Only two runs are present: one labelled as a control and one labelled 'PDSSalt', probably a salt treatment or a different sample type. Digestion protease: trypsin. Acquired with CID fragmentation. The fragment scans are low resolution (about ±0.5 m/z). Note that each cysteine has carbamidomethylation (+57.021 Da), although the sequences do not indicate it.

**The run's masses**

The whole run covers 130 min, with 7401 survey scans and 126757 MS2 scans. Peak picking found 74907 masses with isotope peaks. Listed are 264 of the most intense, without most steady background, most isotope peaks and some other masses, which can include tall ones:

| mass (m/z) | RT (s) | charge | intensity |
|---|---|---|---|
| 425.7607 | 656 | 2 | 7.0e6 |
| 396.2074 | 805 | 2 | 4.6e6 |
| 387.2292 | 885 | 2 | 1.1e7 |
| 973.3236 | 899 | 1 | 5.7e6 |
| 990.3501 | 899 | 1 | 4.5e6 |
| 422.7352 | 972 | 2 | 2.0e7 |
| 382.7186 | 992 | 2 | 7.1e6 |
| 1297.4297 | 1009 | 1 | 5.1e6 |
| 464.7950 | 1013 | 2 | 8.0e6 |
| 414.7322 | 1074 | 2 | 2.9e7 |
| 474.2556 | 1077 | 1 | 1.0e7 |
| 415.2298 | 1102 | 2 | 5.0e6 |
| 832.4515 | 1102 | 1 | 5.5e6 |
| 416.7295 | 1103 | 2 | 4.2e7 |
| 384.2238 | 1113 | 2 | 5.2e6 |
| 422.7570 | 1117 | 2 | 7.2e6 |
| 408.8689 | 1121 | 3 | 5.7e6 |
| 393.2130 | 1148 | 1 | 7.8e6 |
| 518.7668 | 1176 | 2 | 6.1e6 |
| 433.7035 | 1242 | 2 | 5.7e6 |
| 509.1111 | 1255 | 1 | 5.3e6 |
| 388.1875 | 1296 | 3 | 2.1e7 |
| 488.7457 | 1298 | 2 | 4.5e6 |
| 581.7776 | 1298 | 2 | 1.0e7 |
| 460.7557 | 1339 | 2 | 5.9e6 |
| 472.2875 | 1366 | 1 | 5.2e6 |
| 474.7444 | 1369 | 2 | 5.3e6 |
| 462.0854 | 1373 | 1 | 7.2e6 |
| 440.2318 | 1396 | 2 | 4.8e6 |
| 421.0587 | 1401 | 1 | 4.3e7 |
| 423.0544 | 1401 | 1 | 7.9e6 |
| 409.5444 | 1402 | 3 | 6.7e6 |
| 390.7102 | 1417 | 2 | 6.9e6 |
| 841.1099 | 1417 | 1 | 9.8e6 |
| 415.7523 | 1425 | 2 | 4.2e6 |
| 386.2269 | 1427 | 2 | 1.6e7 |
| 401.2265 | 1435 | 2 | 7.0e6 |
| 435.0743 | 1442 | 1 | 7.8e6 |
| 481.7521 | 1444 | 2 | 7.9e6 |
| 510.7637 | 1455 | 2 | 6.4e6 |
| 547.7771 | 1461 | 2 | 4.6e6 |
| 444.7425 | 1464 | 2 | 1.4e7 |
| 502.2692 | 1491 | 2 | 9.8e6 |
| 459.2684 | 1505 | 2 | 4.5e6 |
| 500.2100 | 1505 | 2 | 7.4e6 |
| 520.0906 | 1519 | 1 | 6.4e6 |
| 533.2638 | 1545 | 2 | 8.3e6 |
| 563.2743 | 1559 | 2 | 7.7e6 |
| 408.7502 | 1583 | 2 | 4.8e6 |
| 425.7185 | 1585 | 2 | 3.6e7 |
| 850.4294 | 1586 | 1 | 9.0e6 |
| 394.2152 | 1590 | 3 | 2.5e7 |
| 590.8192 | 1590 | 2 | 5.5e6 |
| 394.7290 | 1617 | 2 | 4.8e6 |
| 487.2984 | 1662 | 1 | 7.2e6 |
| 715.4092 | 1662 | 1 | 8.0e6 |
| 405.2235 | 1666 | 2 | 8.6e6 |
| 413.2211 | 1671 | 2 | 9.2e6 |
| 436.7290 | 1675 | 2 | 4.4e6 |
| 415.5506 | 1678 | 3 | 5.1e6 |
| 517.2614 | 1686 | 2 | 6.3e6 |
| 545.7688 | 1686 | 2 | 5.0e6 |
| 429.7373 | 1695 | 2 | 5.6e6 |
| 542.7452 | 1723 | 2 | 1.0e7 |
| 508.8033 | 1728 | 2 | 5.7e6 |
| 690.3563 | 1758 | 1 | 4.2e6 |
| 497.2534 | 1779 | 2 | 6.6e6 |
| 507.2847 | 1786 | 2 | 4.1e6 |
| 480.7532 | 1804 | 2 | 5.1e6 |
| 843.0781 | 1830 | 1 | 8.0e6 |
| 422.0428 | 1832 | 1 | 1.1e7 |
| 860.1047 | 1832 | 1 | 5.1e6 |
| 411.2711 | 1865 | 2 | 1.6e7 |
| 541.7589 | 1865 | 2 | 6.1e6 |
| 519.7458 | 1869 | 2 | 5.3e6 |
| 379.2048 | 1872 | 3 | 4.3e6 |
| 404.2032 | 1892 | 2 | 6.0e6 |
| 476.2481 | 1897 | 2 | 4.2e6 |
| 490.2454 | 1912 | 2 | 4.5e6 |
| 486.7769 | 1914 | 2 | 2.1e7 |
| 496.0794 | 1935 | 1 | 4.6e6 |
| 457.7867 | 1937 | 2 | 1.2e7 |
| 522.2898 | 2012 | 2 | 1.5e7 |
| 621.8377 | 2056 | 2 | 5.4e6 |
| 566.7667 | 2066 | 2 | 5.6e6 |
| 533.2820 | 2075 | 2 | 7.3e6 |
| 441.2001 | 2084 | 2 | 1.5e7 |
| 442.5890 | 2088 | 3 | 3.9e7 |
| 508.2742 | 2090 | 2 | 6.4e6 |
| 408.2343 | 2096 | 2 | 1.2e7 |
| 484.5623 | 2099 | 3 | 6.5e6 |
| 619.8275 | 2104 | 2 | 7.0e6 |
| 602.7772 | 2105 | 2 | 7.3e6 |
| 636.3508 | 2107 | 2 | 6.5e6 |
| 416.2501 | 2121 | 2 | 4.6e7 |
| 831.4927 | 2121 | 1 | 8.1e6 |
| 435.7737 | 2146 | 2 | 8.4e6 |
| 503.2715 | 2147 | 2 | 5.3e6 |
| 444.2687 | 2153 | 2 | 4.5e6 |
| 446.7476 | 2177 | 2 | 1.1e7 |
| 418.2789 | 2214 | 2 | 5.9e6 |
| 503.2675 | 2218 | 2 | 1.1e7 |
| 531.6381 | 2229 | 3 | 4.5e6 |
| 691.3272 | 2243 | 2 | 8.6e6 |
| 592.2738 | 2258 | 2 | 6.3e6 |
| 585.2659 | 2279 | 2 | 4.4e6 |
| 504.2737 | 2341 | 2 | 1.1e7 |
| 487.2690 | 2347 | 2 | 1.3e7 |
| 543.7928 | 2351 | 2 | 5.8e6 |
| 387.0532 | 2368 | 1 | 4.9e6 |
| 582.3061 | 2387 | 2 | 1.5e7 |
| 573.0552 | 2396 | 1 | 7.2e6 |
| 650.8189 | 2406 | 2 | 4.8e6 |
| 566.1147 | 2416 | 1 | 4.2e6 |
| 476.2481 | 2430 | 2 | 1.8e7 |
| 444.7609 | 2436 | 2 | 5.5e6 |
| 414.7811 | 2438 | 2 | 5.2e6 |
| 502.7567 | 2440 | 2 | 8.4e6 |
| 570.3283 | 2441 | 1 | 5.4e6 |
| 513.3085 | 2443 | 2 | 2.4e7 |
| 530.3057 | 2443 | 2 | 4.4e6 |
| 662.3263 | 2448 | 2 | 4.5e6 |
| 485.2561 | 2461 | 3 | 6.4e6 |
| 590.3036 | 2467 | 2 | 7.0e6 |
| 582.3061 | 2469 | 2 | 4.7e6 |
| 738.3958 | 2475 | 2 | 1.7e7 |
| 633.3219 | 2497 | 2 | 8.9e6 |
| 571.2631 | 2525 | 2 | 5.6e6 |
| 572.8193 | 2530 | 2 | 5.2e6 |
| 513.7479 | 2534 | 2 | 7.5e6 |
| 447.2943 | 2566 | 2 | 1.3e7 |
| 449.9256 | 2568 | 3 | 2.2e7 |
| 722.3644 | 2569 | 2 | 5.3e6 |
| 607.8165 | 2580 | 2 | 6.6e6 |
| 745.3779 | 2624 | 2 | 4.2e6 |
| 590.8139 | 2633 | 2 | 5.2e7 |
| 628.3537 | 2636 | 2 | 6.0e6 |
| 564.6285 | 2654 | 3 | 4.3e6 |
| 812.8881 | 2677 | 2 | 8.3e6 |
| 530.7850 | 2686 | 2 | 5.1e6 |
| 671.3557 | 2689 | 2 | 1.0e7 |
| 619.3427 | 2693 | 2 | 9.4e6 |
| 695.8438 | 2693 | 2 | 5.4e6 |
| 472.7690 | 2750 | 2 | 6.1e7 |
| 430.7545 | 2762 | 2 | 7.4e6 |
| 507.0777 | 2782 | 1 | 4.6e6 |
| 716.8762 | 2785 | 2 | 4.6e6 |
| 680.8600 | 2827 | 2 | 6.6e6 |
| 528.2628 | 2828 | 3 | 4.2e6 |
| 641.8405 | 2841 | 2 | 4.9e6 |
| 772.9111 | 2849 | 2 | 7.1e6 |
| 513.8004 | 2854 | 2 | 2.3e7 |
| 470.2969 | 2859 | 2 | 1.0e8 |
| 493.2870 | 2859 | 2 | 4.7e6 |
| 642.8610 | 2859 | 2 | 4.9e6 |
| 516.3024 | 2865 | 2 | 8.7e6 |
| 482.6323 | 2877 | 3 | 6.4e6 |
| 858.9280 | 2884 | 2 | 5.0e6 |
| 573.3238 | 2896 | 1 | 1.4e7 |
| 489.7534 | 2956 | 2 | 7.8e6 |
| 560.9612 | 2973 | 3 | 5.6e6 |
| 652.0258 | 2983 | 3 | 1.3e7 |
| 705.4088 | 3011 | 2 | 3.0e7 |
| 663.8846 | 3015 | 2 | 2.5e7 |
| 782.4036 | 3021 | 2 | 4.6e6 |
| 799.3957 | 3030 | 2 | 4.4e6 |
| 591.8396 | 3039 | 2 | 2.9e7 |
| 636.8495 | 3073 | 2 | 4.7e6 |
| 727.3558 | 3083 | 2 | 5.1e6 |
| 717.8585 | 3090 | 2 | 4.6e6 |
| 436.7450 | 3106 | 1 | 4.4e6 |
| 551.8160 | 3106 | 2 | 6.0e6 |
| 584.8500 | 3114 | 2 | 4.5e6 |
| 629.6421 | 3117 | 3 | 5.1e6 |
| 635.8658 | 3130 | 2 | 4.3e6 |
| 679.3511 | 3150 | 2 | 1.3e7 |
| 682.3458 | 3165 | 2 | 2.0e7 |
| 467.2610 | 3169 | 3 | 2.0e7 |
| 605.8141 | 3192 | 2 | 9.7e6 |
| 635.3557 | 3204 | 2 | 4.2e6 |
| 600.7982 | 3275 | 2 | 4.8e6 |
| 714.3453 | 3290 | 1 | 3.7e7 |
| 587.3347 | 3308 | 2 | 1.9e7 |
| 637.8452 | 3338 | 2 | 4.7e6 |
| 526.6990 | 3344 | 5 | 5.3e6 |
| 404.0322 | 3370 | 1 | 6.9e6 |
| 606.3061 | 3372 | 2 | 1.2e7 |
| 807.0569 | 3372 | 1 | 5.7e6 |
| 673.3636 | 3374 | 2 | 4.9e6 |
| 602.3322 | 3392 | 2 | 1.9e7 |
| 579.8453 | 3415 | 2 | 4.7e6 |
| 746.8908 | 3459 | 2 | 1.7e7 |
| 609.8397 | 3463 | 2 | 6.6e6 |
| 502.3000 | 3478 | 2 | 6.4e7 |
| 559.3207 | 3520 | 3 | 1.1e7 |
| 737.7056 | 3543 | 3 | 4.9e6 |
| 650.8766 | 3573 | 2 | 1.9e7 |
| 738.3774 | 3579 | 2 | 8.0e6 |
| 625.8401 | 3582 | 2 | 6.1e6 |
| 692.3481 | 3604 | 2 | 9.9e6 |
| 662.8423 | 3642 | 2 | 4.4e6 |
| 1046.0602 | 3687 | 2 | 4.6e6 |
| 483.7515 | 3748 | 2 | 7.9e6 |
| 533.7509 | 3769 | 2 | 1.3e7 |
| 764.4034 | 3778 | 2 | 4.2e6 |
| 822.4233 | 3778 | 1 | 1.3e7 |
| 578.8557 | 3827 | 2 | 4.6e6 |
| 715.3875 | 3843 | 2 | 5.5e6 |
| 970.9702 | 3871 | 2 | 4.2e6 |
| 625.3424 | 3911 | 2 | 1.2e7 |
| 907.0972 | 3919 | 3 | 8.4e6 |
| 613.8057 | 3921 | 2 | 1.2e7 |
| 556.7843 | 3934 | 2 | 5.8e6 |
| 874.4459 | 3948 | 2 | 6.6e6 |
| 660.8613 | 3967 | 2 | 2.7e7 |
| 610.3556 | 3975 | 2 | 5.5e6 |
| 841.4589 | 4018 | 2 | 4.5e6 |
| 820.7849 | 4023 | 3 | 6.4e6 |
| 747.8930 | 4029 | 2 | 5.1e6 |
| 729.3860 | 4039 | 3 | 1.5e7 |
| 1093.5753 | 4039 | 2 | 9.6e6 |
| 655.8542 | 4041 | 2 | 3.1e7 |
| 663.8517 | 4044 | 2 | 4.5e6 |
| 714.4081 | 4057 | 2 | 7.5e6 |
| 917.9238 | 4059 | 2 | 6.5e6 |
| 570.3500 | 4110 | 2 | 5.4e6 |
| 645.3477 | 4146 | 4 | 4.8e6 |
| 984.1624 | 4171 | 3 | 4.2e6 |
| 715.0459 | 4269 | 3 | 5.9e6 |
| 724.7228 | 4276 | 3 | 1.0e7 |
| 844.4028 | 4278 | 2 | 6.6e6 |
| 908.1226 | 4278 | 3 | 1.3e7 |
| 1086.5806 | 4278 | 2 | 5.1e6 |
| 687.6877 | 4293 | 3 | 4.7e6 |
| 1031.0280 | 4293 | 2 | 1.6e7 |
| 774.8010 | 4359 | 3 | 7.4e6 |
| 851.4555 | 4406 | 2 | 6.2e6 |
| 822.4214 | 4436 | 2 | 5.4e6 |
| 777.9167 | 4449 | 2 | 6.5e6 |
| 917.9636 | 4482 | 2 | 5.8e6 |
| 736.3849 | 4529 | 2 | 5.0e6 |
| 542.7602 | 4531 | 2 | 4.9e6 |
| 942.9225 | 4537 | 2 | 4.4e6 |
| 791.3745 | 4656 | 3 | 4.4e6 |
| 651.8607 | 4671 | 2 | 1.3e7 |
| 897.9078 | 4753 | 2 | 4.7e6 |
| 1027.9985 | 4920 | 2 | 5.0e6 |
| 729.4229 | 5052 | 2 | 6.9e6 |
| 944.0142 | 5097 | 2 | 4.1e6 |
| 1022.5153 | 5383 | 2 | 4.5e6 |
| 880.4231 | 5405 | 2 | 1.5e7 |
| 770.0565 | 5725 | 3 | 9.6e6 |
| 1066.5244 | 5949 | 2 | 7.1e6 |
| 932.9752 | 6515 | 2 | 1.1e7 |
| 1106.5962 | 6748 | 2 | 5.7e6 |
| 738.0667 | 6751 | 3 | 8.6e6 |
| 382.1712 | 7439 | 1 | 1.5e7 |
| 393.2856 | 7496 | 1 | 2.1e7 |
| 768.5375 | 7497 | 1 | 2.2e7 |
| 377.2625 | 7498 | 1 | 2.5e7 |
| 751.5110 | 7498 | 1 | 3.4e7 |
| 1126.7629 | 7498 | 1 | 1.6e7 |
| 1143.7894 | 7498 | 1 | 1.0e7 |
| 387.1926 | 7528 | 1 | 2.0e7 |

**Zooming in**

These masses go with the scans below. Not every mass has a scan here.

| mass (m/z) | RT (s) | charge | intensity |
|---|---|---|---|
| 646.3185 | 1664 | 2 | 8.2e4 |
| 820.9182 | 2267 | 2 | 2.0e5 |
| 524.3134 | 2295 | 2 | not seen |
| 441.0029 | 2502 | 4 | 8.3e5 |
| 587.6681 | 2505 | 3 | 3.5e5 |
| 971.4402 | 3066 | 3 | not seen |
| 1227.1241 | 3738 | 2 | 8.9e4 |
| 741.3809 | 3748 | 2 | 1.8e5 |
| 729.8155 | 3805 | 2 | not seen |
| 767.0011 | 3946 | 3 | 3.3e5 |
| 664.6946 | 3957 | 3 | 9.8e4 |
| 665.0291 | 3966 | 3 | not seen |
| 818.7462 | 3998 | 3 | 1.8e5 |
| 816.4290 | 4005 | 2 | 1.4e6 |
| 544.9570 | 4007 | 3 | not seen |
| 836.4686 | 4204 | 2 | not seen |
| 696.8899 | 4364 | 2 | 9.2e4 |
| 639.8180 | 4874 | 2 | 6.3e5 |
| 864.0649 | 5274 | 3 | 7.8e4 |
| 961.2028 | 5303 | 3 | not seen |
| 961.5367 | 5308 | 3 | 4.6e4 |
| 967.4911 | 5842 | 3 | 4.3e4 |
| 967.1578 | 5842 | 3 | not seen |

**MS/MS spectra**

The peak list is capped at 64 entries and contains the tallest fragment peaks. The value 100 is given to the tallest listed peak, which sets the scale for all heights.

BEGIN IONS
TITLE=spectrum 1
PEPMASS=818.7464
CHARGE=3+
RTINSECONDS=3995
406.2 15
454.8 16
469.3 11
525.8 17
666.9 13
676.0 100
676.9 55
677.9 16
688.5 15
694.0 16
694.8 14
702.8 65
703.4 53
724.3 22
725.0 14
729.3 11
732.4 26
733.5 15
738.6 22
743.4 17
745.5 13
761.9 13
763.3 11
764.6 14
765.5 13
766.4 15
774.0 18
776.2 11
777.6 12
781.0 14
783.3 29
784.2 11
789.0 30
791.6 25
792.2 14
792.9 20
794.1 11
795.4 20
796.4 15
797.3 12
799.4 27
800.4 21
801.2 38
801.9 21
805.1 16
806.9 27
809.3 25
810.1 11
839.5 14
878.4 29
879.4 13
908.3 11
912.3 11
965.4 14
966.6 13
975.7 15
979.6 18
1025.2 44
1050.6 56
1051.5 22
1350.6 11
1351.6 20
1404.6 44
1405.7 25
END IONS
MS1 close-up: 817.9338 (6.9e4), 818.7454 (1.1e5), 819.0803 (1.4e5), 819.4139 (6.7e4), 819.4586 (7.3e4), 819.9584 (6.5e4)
Ions assigned:
406.2: y4
878.4: y8
965.4: y9
1404.6: y13
702.8: y13++
738.6: y14++
774.0: y15++
724.3: b7
795.4: b8
908.3: b9
454.8: b9++
1050.6: b11
525.8: b11++
688.5: b14++
745.5: b15++
789.0: b16++
975.7: b19++
1025.2: b20++
763.3: y7-H2O
879.4: y8 isotope
1051.5: b11 isotope
1405.7: y13 isotope
Proposed peptide: GHN[Deamidated]DVVTAIAAPIDNSPYIVSGSR
Estimated confidence: 0.75
Next best: n/a

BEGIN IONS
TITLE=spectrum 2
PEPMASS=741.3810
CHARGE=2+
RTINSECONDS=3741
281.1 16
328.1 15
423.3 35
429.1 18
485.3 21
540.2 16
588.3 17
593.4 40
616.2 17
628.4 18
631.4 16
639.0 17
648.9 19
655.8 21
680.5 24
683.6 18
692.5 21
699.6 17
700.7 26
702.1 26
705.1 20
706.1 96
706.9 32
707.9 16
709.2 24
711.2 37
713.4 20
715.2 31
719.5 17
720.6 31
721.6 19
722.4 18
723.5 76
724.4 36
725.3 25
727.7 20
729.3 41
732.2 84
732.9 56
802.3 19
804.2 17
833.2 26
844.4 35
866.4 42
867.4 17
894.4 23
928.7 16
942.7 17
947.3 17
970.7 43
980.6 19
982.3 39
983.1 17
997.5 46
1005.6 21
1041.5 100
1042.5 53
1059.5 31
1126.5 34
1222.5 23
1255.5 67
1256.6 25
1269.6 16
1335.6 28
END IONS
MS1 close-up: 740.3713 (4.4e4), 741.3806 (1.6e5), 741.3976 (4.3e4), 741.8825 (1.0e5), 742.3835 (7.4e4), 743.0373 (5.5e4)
Ions assigned:
423.3: y3
593.4: y5
680.5: y6
866.4: y8
997.5: y9
1126.5: y10
1255.5: y11
628.4: y11++
485.3: b4
616.2: b5
802.3: b7
1059.5: b10
1222.5: b11
1335.6: b12
1041.5: b10-H2O
328.1: a3
588.3: a5
732.2: p-H2O++
867.4: y8 isotope
1042.5: b10-H2O isotope
1256.6: y11 isotope
Proposed peptide: LLEEMEGSGLYLK
Estimated confidence: 0.99
Next best: n/a

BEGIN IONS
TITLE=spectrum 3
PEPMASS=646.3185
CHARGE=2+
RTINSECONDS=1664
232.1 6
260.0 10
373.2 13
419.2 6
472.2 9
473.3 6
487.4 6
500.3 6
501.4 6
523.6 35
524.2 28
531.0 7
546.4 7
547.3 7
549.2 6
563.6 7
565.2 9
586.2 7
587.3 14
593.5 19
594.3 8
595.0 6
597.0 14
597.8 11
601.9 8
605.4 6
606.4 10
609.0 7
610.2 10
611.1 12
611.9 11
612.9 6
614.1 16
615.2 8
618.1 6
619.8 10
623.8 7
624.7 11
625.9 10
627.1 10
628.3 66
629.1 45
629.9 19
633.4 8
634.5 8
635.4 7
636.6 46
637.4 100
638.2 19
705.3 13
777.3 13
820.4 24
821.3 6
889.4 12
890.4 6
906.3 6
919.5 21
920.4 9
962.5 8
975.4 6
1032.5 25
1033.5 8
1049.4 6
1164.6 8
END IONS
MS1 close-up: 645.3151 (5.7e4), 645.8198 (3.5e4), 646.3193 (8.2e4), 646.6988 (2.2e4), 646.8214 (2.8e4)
Ions assigned:
705.3: y7
820.4: y8
919.5: y9
1032.5: y10
260.0: b2
373.2: b3
472.2: b4
587.3: b5
586.2: y6-H2O
232.1: a2
637.4: p-H2O++
821.3: y8 isotope
920.4: y9 isotope
1033.5: y10 isotope
Proposed peptide: CVLVDTQASGNK
Estimated confidence: 0.90
Next best: n/a

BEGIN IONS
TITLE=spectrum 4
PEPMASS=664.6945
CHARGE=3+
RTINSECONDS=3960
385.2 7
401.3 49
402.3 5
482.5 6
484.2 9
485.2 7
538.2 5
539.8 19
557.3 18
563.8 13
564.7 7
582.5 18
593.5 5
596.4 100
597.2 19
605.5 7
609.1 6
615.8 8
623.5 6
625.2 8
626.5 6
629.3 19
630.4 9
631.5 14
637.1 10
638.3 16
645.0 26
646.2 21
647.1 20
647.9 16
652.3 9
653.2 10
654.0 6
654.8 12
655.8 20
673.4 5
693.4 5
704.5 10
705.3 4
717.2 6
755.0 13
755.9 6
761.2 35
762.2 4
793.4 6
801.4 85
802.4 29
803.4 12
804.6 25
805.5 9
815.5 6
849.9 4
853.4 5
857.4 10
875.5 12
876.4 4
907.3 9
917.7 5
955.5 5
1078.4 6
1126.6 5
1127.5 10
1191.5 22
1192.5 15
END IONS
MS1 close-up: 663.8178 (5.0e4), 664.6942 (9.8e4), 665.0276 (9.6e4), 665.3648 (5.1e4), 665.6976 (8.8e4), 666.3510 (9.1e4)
Ions assigned:
385.2: y3
484.2: y4
704.5: y6
801.4: y7
401.3: y7++
815.5: y15++
625.2: b6
793.4: b8
1078.4: b11
539.8: b11++
1191.5: b12
596.4: b12++
645.0: b13++
673.4: b14++
755.0: b15++
804.6: b16++
629.3: y5-H2O
630.4: y5-H2O isotope
705.3: y6 isotope
802.4: y7 isotope
1192.5: b12 isotope
Proposed peptide: GAHPYVPAGLDLPGYVPLR
Estimated confidence: 0.99
Next best: n/a

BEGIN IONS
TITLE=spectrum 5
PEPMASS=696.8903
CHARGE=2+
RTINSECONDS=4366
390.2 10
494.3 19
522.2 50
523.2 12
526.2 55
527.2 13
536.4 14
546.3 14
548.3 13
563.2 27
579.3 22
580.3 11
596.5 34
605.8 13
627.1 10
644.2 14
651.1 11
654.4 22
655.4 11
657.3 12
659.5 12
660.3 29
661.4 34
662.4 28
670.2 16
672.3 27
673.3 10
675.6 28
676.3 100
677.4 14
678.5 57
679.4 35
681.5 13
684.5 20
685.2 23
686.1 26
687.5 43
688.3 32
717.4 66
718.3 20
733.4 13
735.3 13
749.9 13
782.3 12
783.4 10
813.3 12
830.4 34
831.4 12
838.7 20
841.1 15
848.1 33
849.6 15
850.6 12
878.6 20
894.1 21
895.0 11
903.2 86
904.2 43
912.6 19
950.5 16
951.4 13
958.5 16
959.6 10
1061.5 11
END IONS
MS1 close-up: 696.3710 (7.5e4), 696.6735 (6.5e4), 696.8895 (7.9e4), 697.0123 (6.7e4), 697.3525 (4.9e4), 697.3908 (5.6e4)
Ions assigned:
660.3: y6
717.4: y7
830.4: y8
958.5: y9
536.4: y10++
676.3: b6
733.4: b7
546.3: b5-NH3 or y5-NH3
563.2: y5 or b5
687.5: p-H2O++
677.4: b6 isotope
718.3: y7 isotope
831.4: y8 isotope
959.6: y9 isotope
Proposed peptide: [Gln->pyro-Glu]-QPILQLGPSESLK
Estimated confidence: 0.99
Next best: n/a

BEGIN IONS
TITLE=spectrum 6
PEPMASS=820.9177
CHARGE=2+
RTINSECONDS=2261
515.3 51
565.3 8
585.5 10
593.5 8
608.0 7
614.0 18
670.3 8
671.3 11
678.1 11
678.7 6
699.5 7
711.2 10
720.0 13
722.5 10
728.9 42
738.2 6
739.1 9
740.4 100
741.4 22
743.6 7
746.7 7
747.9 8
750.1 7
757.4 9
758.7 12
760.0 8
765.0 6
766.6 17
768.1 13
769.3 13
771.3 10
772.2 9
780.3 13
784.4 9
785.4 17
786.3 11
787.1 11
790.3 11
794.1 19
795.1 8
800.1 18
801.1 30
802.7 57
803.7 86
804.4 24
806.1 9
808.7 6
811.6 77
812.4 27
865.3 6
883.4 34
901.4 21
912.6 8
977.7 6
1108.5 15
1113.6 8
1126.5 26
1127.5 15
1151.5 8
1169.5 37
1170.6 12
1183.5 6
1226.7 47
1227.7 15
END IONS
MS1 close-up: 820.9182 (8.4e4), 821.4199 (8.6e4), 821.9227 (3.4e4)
Ions assigned:
515.3: y5
740.4: y7
912.6: y9
1169.5: y11
585.5: y11++
1226.7: y12
614.0: y12++
728.9: y14++
901.4: b9
1126.5: b11
1151.5: y11-H2O
711.2: b7-H2O
883.4: b9-H2O
1108.5: b11-H2O
811.6: p-H2O++
741.4: y7 isotope
1127.5: b11 isotope
1170.6: y11 isotope
1227.7: y12 isotope
Proposed peptide: IATEGPCTAPQPSALK
Estimated confidence: 0.90
Next best: n/a

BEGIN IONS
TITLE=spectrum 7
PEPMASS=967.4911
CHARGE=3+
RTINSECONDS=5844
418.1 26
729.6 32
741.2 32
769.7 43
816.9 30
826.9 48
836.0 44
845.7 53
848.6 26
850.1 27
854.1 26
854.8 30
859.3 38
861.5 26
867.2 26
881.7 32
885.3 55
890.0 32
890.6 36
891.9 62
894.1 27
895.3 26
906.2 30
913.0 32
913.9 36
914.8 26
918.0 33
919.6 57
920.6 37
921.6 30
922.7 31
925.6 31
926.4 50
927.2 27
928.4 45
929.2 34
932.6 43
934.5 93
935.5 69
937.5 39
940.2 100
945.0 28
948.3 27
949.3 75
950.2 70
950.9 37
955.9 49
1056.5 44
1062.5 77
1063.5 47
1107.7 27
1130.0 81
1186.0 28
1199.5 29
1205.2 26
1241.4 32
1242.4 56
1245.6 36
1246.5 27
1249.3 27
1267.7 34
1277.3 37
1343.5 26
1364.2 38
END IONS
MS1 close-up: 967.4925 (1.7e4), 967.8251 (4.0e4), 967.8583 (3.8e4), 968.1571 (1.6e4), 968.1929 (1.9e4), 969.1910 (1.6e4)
Ions assigned:
418.1: y4
859.3: y8
1245.6: y12
919.6: y18++
1056.5: y20++
1130.0: y21++
1343.5: y25++
949.3: b8
1062.5: b9
913.0: b17++
1241.4: b23++
1277.3: b24++
1063.5: b9 isotope
1246.5: y12 isotope
Proposed peptide: DVPCAVFCIPPLSVVGLSEQEALAEAK via the M+1 peak
Estimated confidence: 0.90
Next best: n/a

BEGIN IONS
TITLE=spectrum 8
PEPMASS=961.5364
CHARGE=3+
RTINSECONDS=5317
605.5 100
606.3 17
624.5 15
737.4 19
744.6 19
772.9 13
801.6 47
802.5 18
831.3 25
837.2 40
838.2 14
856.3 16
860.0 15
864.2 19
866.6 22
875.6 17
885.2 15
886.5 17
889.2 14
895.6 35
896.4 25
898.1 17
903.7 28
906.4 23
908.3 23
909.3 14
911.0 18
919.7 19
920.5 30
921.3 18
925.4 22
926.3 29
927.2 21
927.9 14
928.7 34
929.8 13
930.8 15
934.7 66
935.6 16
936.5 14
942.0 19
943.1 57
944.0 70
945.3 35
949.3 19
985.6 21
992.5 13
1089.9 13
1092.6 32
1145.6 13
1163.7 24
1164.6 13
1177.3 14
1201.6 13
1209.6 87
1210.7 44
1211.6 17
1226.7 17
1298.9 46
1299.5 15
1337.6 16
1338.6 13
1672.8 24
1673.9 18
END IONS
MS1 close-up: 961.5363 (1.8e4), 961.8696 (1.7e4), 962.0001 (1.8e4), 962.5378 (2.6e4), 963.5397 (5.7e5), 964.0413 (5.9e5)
Ions assigned:
744.6: y6
831.3: y7
1209.6: y11
605.5: y11++
1337.6: y13
860.0: y18++
895.6: y19++
908.3: b10
1092.6: b12
1163.7: b13
737.4: b17++
772.9: b18++
801.6: b19++
1672.8: b20
837.2: b20++
943.1: y20-H2O++
1145.6: b13-H2O
909.3: b10 isotope
1164.6: b13 isotope
1210.7: y11 isotope
1338.6: y13 isotope
1673.9: b20 isotope
Proposed peptide: SGVPNALVVAALAPAAAAGAPPALSPEPVFR via the M+1 peak
Estimated confidence: 0.90
Next best: n/a

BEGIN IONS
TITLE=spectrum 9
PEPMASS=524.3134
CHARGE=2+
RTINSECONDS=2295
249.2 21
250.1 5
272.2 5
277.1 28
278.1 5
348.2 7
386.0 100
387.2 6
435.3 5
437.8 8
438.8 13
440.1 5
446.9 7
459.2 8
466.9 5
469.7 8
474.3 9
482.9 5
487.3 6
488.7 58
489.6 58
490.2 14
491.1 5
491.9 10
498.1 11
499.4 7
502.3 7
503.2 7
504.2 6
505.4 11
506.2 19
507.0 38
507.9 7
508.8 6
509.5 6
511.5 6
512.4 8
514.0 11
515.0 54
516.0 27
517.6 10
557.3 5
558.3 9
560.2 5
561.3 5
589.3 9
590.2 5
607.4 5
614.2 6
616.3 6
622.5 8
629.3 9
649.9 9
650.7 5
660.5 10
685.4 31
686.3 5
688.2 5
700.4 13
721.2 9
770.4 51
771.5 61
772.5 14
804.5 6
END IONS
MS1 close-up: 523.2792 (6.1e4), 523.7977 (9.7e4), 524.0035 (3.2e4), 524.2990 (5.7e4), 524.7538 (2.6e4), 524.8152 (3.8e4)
Ions assigned:
558.3: y5
629.3: y6
700.4: y7
771.5: y8
277.1: b2
348.2: b3
490.2: b5
589.3: b6
249.2: a2
515.0: p-H2O++
491.1: b5 isotope
772.5: y8 isotope
Proposed peptide: YLAAAVVVNK
Estimated confidence: 0.99
Next best: n/a

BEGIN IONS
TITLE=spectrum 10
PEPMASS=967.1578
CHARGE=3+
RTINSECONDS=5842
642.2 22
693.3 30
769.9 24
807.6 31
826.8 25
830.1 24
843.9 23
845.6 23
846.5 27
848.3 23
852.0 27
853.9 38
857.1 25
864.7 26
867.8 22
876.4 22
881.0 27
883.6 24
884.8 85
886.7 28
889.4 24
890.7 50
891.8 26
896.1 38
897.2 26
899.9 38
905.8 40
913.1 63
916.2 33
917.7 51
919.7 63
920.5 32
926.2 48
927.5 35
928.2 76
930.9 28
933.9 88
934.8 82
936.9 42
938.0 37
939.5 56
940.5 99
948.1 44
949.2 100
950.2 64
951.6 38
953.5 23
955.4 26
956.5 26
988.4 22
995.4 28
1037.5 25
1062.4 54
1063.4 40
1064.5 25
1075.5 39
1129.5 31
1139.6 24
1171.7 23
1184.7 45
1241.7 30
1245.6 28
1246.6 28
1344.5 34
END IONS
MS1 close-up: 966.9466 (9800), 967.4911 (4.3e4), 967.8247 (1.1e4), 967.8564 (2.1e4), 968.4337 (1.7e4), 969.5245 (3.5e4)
Ions assigned:
988.4: y9
1075.5: y10
1245.6: y12
1344.5: y13
919.7: y18++
1129.5: y21++
642.2: b6
949.2: b8
1062.4: b9
913.1: b17++
1241.7: b23++
950.2: b8 isotope
1063.4: b9 isotope
Proposed peptide: DVPCAVFCIPPLSVVGLSEQEALAEAK
Estimated confidence: 0.90
Next best: n/a

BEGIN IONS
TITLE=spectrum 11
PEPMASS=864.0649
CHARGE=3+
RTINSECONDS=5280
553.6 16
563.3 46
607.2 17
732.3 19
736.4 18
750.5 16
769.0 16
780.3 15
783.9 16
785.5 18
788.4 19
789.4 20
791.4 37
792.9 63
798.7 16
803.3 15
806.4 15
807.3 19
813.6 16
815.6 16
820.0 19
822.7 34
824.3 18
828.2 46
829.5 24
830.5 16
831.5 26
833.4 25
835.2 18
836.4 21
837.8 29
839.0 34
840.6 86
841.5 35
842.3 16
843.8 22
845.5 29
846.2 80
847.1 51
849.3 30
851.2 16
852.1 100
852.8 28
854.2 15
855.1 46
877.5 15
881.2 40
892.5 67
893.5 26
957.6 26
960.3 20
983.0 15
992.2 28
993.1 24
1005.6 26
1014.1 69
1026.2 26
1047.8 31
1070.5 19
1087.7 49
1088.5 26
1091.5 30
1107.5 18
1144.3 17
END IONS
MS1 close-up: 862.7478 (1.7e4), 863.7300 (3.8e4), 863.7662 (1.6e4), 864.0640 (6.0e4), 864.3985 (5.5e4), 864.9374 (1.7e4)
Ions assigned: none made
Proposed peptide: unknown

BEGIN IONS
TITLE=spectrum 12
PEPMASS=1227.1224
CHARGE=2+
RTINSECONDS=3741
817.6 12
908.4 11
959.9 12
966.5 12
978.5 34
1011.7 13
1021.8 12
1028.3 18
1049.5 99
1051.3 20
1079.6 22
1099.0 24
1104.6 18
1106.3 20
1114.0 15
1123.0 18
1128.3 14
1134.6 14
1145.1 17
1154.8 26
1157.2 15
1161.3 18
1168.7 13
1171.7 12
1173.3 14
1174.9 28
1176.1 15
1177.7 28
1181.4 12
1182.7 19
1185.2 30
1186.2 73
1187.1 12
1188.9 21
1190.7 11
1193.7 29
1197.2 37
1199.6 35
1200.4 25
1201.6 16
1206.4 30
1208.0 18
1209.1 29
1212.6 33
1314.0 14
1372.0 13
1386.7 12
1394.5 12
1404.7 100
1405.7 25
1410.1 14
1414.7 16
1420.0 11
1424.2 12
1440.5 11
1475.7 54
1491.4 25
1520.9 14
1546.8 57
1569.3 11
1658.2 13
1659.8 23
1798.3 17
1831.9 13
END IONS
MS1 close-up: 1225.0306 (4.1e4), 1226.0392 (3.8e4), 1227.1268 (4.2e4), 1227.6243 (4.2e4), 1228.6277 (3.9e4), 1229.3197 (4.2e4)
Ions assigned:
1079.6: y10
1404.7: y13
1475.7: y14
1546.8: y15
1659.8: y16
1831.9: y18
978.5: b10
1049.5: b11
1386.7: y13-H2O
1405.7: y13 isotope
Proposed peptide: GHNDVVTAIAAPIDNSPYIVSGSR
Estimated confidence: 0.90
Next best: n/a

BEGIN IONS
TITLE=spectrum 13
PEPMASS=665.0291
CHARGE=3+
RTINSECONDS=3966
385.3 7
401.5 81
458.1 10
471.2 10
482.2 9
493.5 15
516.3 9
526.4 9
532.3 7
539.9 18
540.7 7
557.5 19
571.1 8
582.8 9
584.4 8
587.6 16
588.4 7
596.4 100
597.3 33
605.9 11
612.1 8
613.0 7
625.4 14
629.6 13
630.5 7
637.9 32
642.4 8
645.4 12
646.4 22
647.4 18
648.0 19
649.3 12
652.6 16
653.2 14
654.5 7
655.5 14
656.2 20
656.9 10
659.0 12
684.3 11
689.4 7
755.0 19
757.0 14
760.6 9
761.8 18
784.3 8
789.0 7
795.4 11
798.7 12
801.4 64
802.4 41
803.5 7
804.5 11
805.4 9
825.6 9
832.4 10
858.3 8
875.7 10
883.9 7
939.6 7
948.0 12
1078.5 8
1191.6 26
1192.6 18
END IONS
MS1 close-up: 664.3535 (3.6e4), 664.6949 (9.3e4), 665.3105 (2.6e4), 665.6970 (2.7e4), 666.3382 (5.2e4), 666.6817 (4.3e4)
Ions assigned:
385.3: y3
801.4: y7
401.5: y7++
684.3: y13++
625.4: b6
482.2: b10++
1078.5: b11
539.9: b11++
1191.6: b12
596.4: b12++
755.0: b15++
804.5: b16++
784.3: y7-NH3
832.4: b9-H2O
795.4: b16-H2O++
659.0: p-H2O+++
802.4: y7 isotope
1192.6: b12 isotope
Proposed peptide: GAHPYVPAGLDLPGYVPLR via the M+1 peak
Estimated confidence: 0.90
Next best: n/a

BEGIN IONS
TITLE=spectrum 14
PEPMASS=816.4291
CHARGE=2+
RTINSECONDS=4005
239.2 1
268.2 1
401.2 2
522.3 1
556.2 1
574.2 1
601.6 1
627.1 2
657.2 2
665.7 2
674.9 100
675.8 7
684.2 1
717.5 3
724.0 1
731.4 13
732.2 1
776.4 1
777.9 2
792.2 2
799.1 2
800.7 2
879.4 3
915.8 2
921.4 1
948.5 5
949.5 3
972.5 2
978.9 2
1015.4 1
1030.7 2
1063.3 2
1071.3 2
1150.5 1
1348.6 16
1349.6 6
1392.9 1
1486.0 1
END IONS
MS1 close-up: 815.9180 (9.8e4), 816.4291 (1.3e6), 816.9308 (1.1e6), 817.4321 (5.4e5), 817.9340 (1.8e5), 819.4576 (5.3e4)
Ions assigned:
948.5: y8
1063.3: y9
1348.6: y12
674.9: y12++
731.4: y13++
949.5: y8 isotope
1349.6: y12 isotope
Proposed peptide: AVIPTSDPETVFDIK
Estimated confidence: 0.99
Next best: n/a

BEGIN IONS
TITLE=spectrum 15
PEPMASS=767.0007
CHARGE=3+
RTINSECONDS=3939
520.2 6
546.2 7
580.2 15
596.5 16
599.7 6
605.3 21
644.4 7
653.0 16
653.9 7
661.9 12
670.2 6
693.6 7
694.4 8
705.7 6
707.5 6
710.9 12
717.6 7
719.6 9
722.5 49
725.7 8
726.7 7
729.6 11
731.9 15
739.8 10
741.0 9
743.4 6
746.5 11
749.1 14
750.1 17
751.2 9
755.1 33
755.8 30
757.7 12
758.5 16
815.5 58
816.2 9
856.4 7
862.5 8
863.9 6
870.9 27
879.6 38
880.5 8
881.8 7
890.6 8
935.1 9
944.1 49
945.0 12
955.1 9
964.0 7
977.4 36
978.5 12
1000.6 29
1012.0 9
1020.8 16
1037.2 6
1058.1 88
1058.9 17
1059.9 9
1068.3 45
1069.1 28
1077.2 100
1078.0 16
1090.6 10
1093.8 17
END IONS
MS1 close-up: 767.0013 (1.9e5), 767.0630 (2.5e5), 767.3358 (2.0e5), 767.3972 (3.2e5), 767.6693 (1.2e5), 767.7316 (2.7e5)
Ions assigned:
599.7: y10++
722.5: y13++
815.5: y14++
879.6: y15++
944.1: y16++
1000.6: y17++
1058.1: y18++
1093.8: y19++
729.6: y19+++
670.2: b6
856.4: b7
Proposed peptide: IADLEQWGGMMGAGHDYYER
Estimated confidence: 0.90
Next best: n/a

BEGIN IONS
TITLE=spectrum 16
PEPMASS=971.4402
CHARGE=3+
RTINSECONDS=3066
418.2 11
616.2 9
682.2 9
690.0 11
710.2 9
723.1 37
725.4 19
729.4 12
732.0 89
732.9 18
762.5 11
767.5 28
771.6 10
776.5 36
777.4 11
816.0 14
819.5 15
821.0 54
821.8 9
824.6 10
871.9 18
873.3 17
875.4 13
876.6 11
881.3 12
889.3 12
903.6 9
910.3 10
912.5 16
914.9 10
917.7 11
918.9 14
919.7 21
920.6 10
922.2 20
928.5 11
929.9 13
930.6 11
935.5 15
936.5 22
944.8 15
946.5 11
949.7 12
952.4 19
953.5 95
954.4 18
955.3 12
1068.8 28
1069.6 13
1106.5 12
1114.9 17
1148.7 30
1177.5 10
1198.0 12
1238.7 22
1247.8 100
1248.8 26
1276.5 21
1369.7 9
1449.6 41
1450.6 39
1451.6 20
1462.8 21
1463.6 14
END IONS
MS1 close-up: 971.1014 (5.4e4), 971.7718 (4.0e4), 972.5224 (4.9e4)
Ions assigned:
418.2: y4
616.2: y6
776.5: y7
875.4: y8
946.5: y9
1106.5: y10
1462.8: y14
732.0: y14++
767.5: y15++
771.6: b8
690.0: b13++
1449.6: b14
725.4: b14++
824.6: b16++
903.6: b18++
1068.8: b21++
1148.7: b22++
1198.0: b23++
1247.8: b24++
1276.5: b25++
928.5: y9-H2O
723.1: y14-H2O++
1238.7: b24-H2O++
777.4: y7 isotope
1450.6: b14 isotope
1463.6: y14 isotope
Proposed peptide: AAGVTAHYYEDEAAPTGTCAVCVVGGER via the M+1 peak
Estimated confidence: 0.90
Next best: n/a

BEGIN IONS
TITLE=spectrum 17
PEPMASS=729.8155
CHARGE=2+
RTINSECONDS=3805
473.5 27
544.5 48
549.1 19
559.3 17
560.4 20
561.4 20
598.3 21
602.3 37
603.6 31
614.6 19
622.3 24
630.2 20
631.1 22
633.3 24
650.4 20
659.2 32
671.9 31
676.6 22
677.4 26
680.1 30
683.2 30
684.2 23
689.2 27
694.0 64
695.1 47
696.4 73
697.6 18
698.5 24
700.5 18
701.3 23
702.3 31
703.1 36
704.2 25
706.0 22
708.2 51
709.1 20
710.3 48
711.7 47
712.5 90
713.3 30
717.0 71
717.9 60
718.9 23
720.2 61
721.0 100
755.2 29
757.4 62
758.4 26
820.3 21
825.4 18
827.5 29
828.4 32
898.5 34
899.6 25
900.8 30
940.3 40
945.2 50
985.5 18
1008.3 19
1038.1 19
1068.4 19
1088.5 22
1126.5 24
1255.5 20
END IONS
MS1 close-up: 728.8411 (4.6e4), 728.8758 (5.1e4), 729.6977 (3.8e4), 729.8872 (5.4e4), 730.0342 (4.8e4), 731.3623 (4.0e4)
Ions assigned:
549.1: y4
696.4: y5
825.4: y6
940.3: y7
1126.5: y8
1255.5: y9
633.3: b5
720.2: p-H2O++
697.6: y5 isotope
Proposed peptide: TTEWDEFEWSK via the M+1 peak
Estimated confidence: 0.90
Next best: n/a

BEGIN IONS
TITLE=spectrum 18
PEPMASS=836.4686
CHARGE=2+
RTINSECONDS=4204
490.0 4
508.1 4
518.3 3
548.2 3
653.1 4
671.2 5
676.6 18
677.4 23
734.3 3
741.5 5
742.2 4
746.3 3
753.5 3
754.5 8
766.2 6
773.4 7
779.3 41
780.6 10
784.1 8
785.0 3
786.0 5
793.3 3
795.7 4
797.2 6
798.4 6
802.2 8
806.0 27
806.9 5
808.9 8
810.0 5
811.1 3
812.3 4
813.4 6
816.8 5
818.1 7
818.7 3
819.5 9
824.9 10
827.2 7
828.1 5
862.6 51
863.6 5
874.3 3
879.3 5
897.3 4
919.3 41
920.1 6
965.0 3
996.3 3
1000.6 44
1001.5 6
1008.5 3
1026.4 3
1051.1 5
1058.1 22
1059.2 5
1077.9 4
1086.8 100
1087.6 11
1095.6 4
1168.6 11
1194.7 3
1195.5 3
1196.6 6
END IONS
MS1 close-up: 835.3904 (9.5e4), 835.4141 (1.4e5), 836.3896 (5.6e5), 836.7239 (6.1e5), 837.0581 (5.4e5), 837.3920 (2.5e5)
Ions assigned:
780.6: y6
1095.6: y9
1194.7: y10
676.6: b7
Proposed peptide: LPPGIVVSETDLYLR
Estimated confidence: 0.90
Next best: n/a

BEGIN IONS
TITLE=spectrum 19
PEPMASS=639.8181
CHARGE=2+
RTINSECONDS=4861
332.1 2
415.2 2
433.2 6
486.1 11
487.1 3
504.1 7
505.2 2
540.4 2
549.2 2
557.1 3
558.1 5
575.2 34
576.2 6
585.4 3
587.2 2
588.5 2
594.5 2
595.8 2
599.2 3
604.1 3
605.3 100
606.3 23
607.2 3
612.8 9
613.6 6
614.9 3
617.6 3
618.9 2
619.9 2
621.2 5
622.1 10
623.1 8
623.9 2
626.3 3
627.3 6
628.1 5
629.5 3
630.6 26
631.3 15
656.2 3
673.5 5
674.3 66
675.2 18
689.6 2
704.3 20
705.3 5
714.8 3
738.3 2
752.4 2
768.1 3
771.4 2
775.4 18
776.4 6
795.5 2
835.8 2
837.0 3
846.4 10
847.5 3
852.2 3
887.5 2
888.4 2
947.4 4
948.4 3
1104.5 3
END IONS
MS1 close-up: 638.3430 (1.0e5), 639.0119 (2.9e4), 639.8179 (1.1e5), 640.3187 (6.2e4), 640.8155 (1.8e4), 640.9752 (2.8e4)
Ions assigned:
605.3: y4
704.3: y5
775.4: y6
846.4: y7
947.4: y8
332.1: b3
433.2: b4
504.1: b5
575.2: b6
674.3: b7
771.4: b8
1104.5: b10
587.2: y4-H2O
415.2: b4-H2O
486.1: b5-H2O
557.1: b6-H2O
656.2: b7-H2O
630.6: p-H2O++
487.1: b5-H2O isotope
505.2: b5 isotope
576.2: b6 isotope
606.3: y4 isotope
675.2: b7 isotope
705.3: y5 isotope
776.4: y6 isotope
847.5: y7 isotope
948.4: y8 isotope
Proposed peptide: [Acetyl]-SAMTAAVPFWR
Estimated confidence: 0.99
Next best: n/a

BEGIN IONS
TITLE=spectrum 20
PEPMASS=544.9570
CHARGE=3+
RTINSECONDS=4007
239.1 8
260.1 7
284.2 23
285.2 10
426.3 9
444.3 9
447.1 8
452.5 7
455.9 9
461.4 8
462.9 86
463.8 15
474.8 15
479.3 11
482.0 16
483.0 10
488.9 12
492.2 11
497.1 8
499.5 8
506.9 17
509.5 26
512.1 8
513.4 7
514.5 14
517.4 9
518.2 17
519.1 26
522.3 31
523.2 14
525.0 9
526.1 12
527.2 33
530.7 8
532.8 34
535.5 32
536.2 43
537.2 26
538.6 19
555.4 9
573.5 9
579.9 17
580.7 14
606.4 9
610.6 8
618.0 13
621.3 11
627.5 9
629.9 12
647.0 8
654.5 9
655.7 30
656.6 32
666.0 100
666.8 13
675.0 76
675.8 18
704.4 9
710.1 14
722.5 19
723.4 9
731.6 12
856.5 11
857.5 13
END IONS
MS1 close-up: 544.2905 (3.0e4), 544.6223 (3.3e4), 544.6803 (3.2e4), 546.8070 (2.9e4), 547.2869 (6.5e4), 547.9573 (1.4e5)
Ions assigned:
260.1: y2
522.3: y4
621.3: y5
722.5: y6
426.3: y7++
474.8: y8++
675.0: y12++
731.6: y13++
284.2: b3
455.9: b9++
704.4: y6-H2O
523.2: y4 isotope
723.4: y6 isotope
Proposed peptide: AVIPTSDPETVFDIK via the M+1 peak
Estimated confidence: 0.99
Next best: n/a

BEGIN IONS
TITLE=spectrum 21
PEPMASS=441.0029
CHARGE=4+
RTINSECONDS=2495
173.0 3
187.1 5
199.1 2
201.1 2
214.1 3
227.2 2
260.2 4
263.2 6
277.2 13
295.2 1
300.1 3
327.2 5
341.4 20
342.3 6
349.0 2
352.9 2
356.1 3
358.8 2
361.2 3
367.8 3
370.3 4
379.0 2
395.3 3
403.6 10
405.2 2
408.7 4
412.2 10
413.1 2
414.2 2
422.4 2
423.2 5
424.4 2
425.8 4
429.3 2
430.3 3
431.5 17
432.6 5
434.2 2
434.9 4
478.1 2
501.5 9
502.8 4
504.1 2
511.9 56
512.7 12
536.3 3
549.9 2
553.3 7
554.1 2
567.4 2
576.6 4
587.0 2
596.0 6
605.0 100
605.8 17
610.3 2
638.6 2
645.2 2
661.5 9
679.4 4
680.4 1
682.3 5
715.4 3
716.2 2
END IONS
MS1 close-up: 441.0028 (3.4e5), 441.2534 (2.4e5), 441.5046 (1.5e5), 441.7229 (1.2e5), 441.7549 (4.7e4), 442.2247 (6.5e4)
Ions assigned:
260.2: y2
511.9: y9++
576.6: y10++
605.0: y11++
403.6: y11+++
661.5: y12++
227.2: b2
341.4: b3
553.3: b5
277.2: b5++
501.5: b14+++
422.4: b4-H2O
412.2: a4
554.1: b5 isotope
Proposed peptide: IINVIGEPIDHKGDIK
Estimated confidence: 0.99
Next best: n/a

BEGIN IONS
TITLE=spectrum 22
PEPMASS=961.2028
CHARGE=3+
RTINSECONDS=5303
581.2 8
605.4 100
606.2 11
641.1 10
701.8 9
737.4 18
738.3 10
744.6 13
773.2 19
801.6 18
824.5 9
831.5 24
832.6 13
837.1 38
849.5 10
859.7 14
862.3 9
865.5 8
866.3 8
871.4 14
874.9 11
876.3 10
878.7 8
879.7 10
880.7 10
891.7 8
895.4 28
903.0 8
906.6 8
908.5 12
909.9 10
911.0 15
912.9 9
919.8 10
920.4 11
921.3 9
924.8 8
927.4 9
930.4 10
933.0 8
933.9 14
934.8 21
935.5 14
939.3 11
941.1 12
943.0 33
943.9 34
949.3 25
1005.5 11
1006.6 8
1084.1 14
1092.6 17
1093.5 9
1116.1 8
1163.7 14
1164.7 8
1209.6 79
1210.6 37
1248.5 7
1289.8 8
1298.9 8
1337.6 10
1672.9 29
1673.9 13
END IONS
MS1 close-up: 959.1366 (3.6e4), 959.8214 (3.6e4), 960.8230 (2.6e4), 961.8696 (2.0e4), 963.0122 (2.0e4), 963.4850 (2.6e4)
Ions assigned:
831.5: y7
1209.6: y11
605.4: y11++
1337.6: y13
895.4: y19++
908.5: b10
1092.6: b12
1163.7: b13
701.8: b16++
737.4: b17++
773.2: b18++
801.6: b19++
1672.9: b20
837.1: b20++
933.9: b22++
943.0: y20-H2O++
832.6: y7 isotope
1093.5: b12 isotope
1164.7: b13 isotope
1210.6: y11 isotope
1673.9: b20 isotope
Proposed peptide: SGVPNALVVAALAPAAAAGAPPALSPEPVFR
Estimated confidence: 0.90
Next best: n/a

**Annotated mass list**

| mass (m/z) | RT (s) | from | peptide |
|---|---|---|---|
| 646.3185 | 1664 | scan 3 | CVLVDTQASGNK |
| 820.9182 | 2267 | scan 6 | IATEGPCTAPQPSALK |
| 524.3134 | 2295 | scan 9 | YLAAAVVVNK |
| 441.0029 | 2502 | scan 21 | IINVIGEPIDHKGDIK |
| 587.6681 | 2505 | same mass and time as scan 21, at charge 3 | IINVIGEPIDHKGDIK |
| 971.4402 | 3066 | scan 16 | AAGVTAHYYEDEAAPTGTCAVCVVGGER via the M+1 peak |
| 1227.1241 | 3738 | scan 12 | GHNDVVTAIAAPIDNSPYIVSGSR |
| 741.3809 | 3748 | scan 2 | LLEEMEGSGLYLK |
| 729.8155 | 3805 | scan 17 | TTEWDEFEWSK via the M+1 peak |
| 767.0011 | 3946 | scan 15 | IADLEQWGGMMGAGHDYYER |
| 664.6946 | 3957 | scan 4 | GAHPYVPAGLDLPGYVPLR |
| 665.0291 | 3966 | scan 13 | GAHPYVPAGLDLPGYVPLR via the M+1 peak |
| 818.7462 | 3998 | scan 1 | GHN[Deamidated]DVVTAIAAPIDNSPYIVSGSR (uncertain) |
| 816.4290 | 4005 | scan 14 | AVIPTSDPETVFDIK |
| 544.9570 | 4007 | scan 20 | AVIPTSDPETVFDIK via the M+1 peak |
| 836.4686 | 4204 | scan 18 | LPPGIVVSETDLYLR |
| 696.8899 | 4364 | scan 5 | [Gln->pyro-Glu]-QPILQLGPSESLK |
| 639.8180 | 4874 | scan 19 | [Acetyl]-SAMTAAVPFWR |
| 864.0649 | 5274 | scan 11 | unknown |
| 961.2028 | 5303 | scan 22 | SGVPNALVVAALAPAAAAGAPPALSPEPVFR |
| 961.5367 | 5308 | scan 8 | SGVPNALVVAALAPAAAAGAPPALSPEPVFR via the M+1 peak |
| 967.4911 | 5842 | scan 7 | DVPCAVFCIPPLSVVGLSEQEALAEAK via the M+1 peak |
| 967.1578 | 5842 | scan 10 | DVPCAVFCIPPLSVVGLSEQEALAEAK |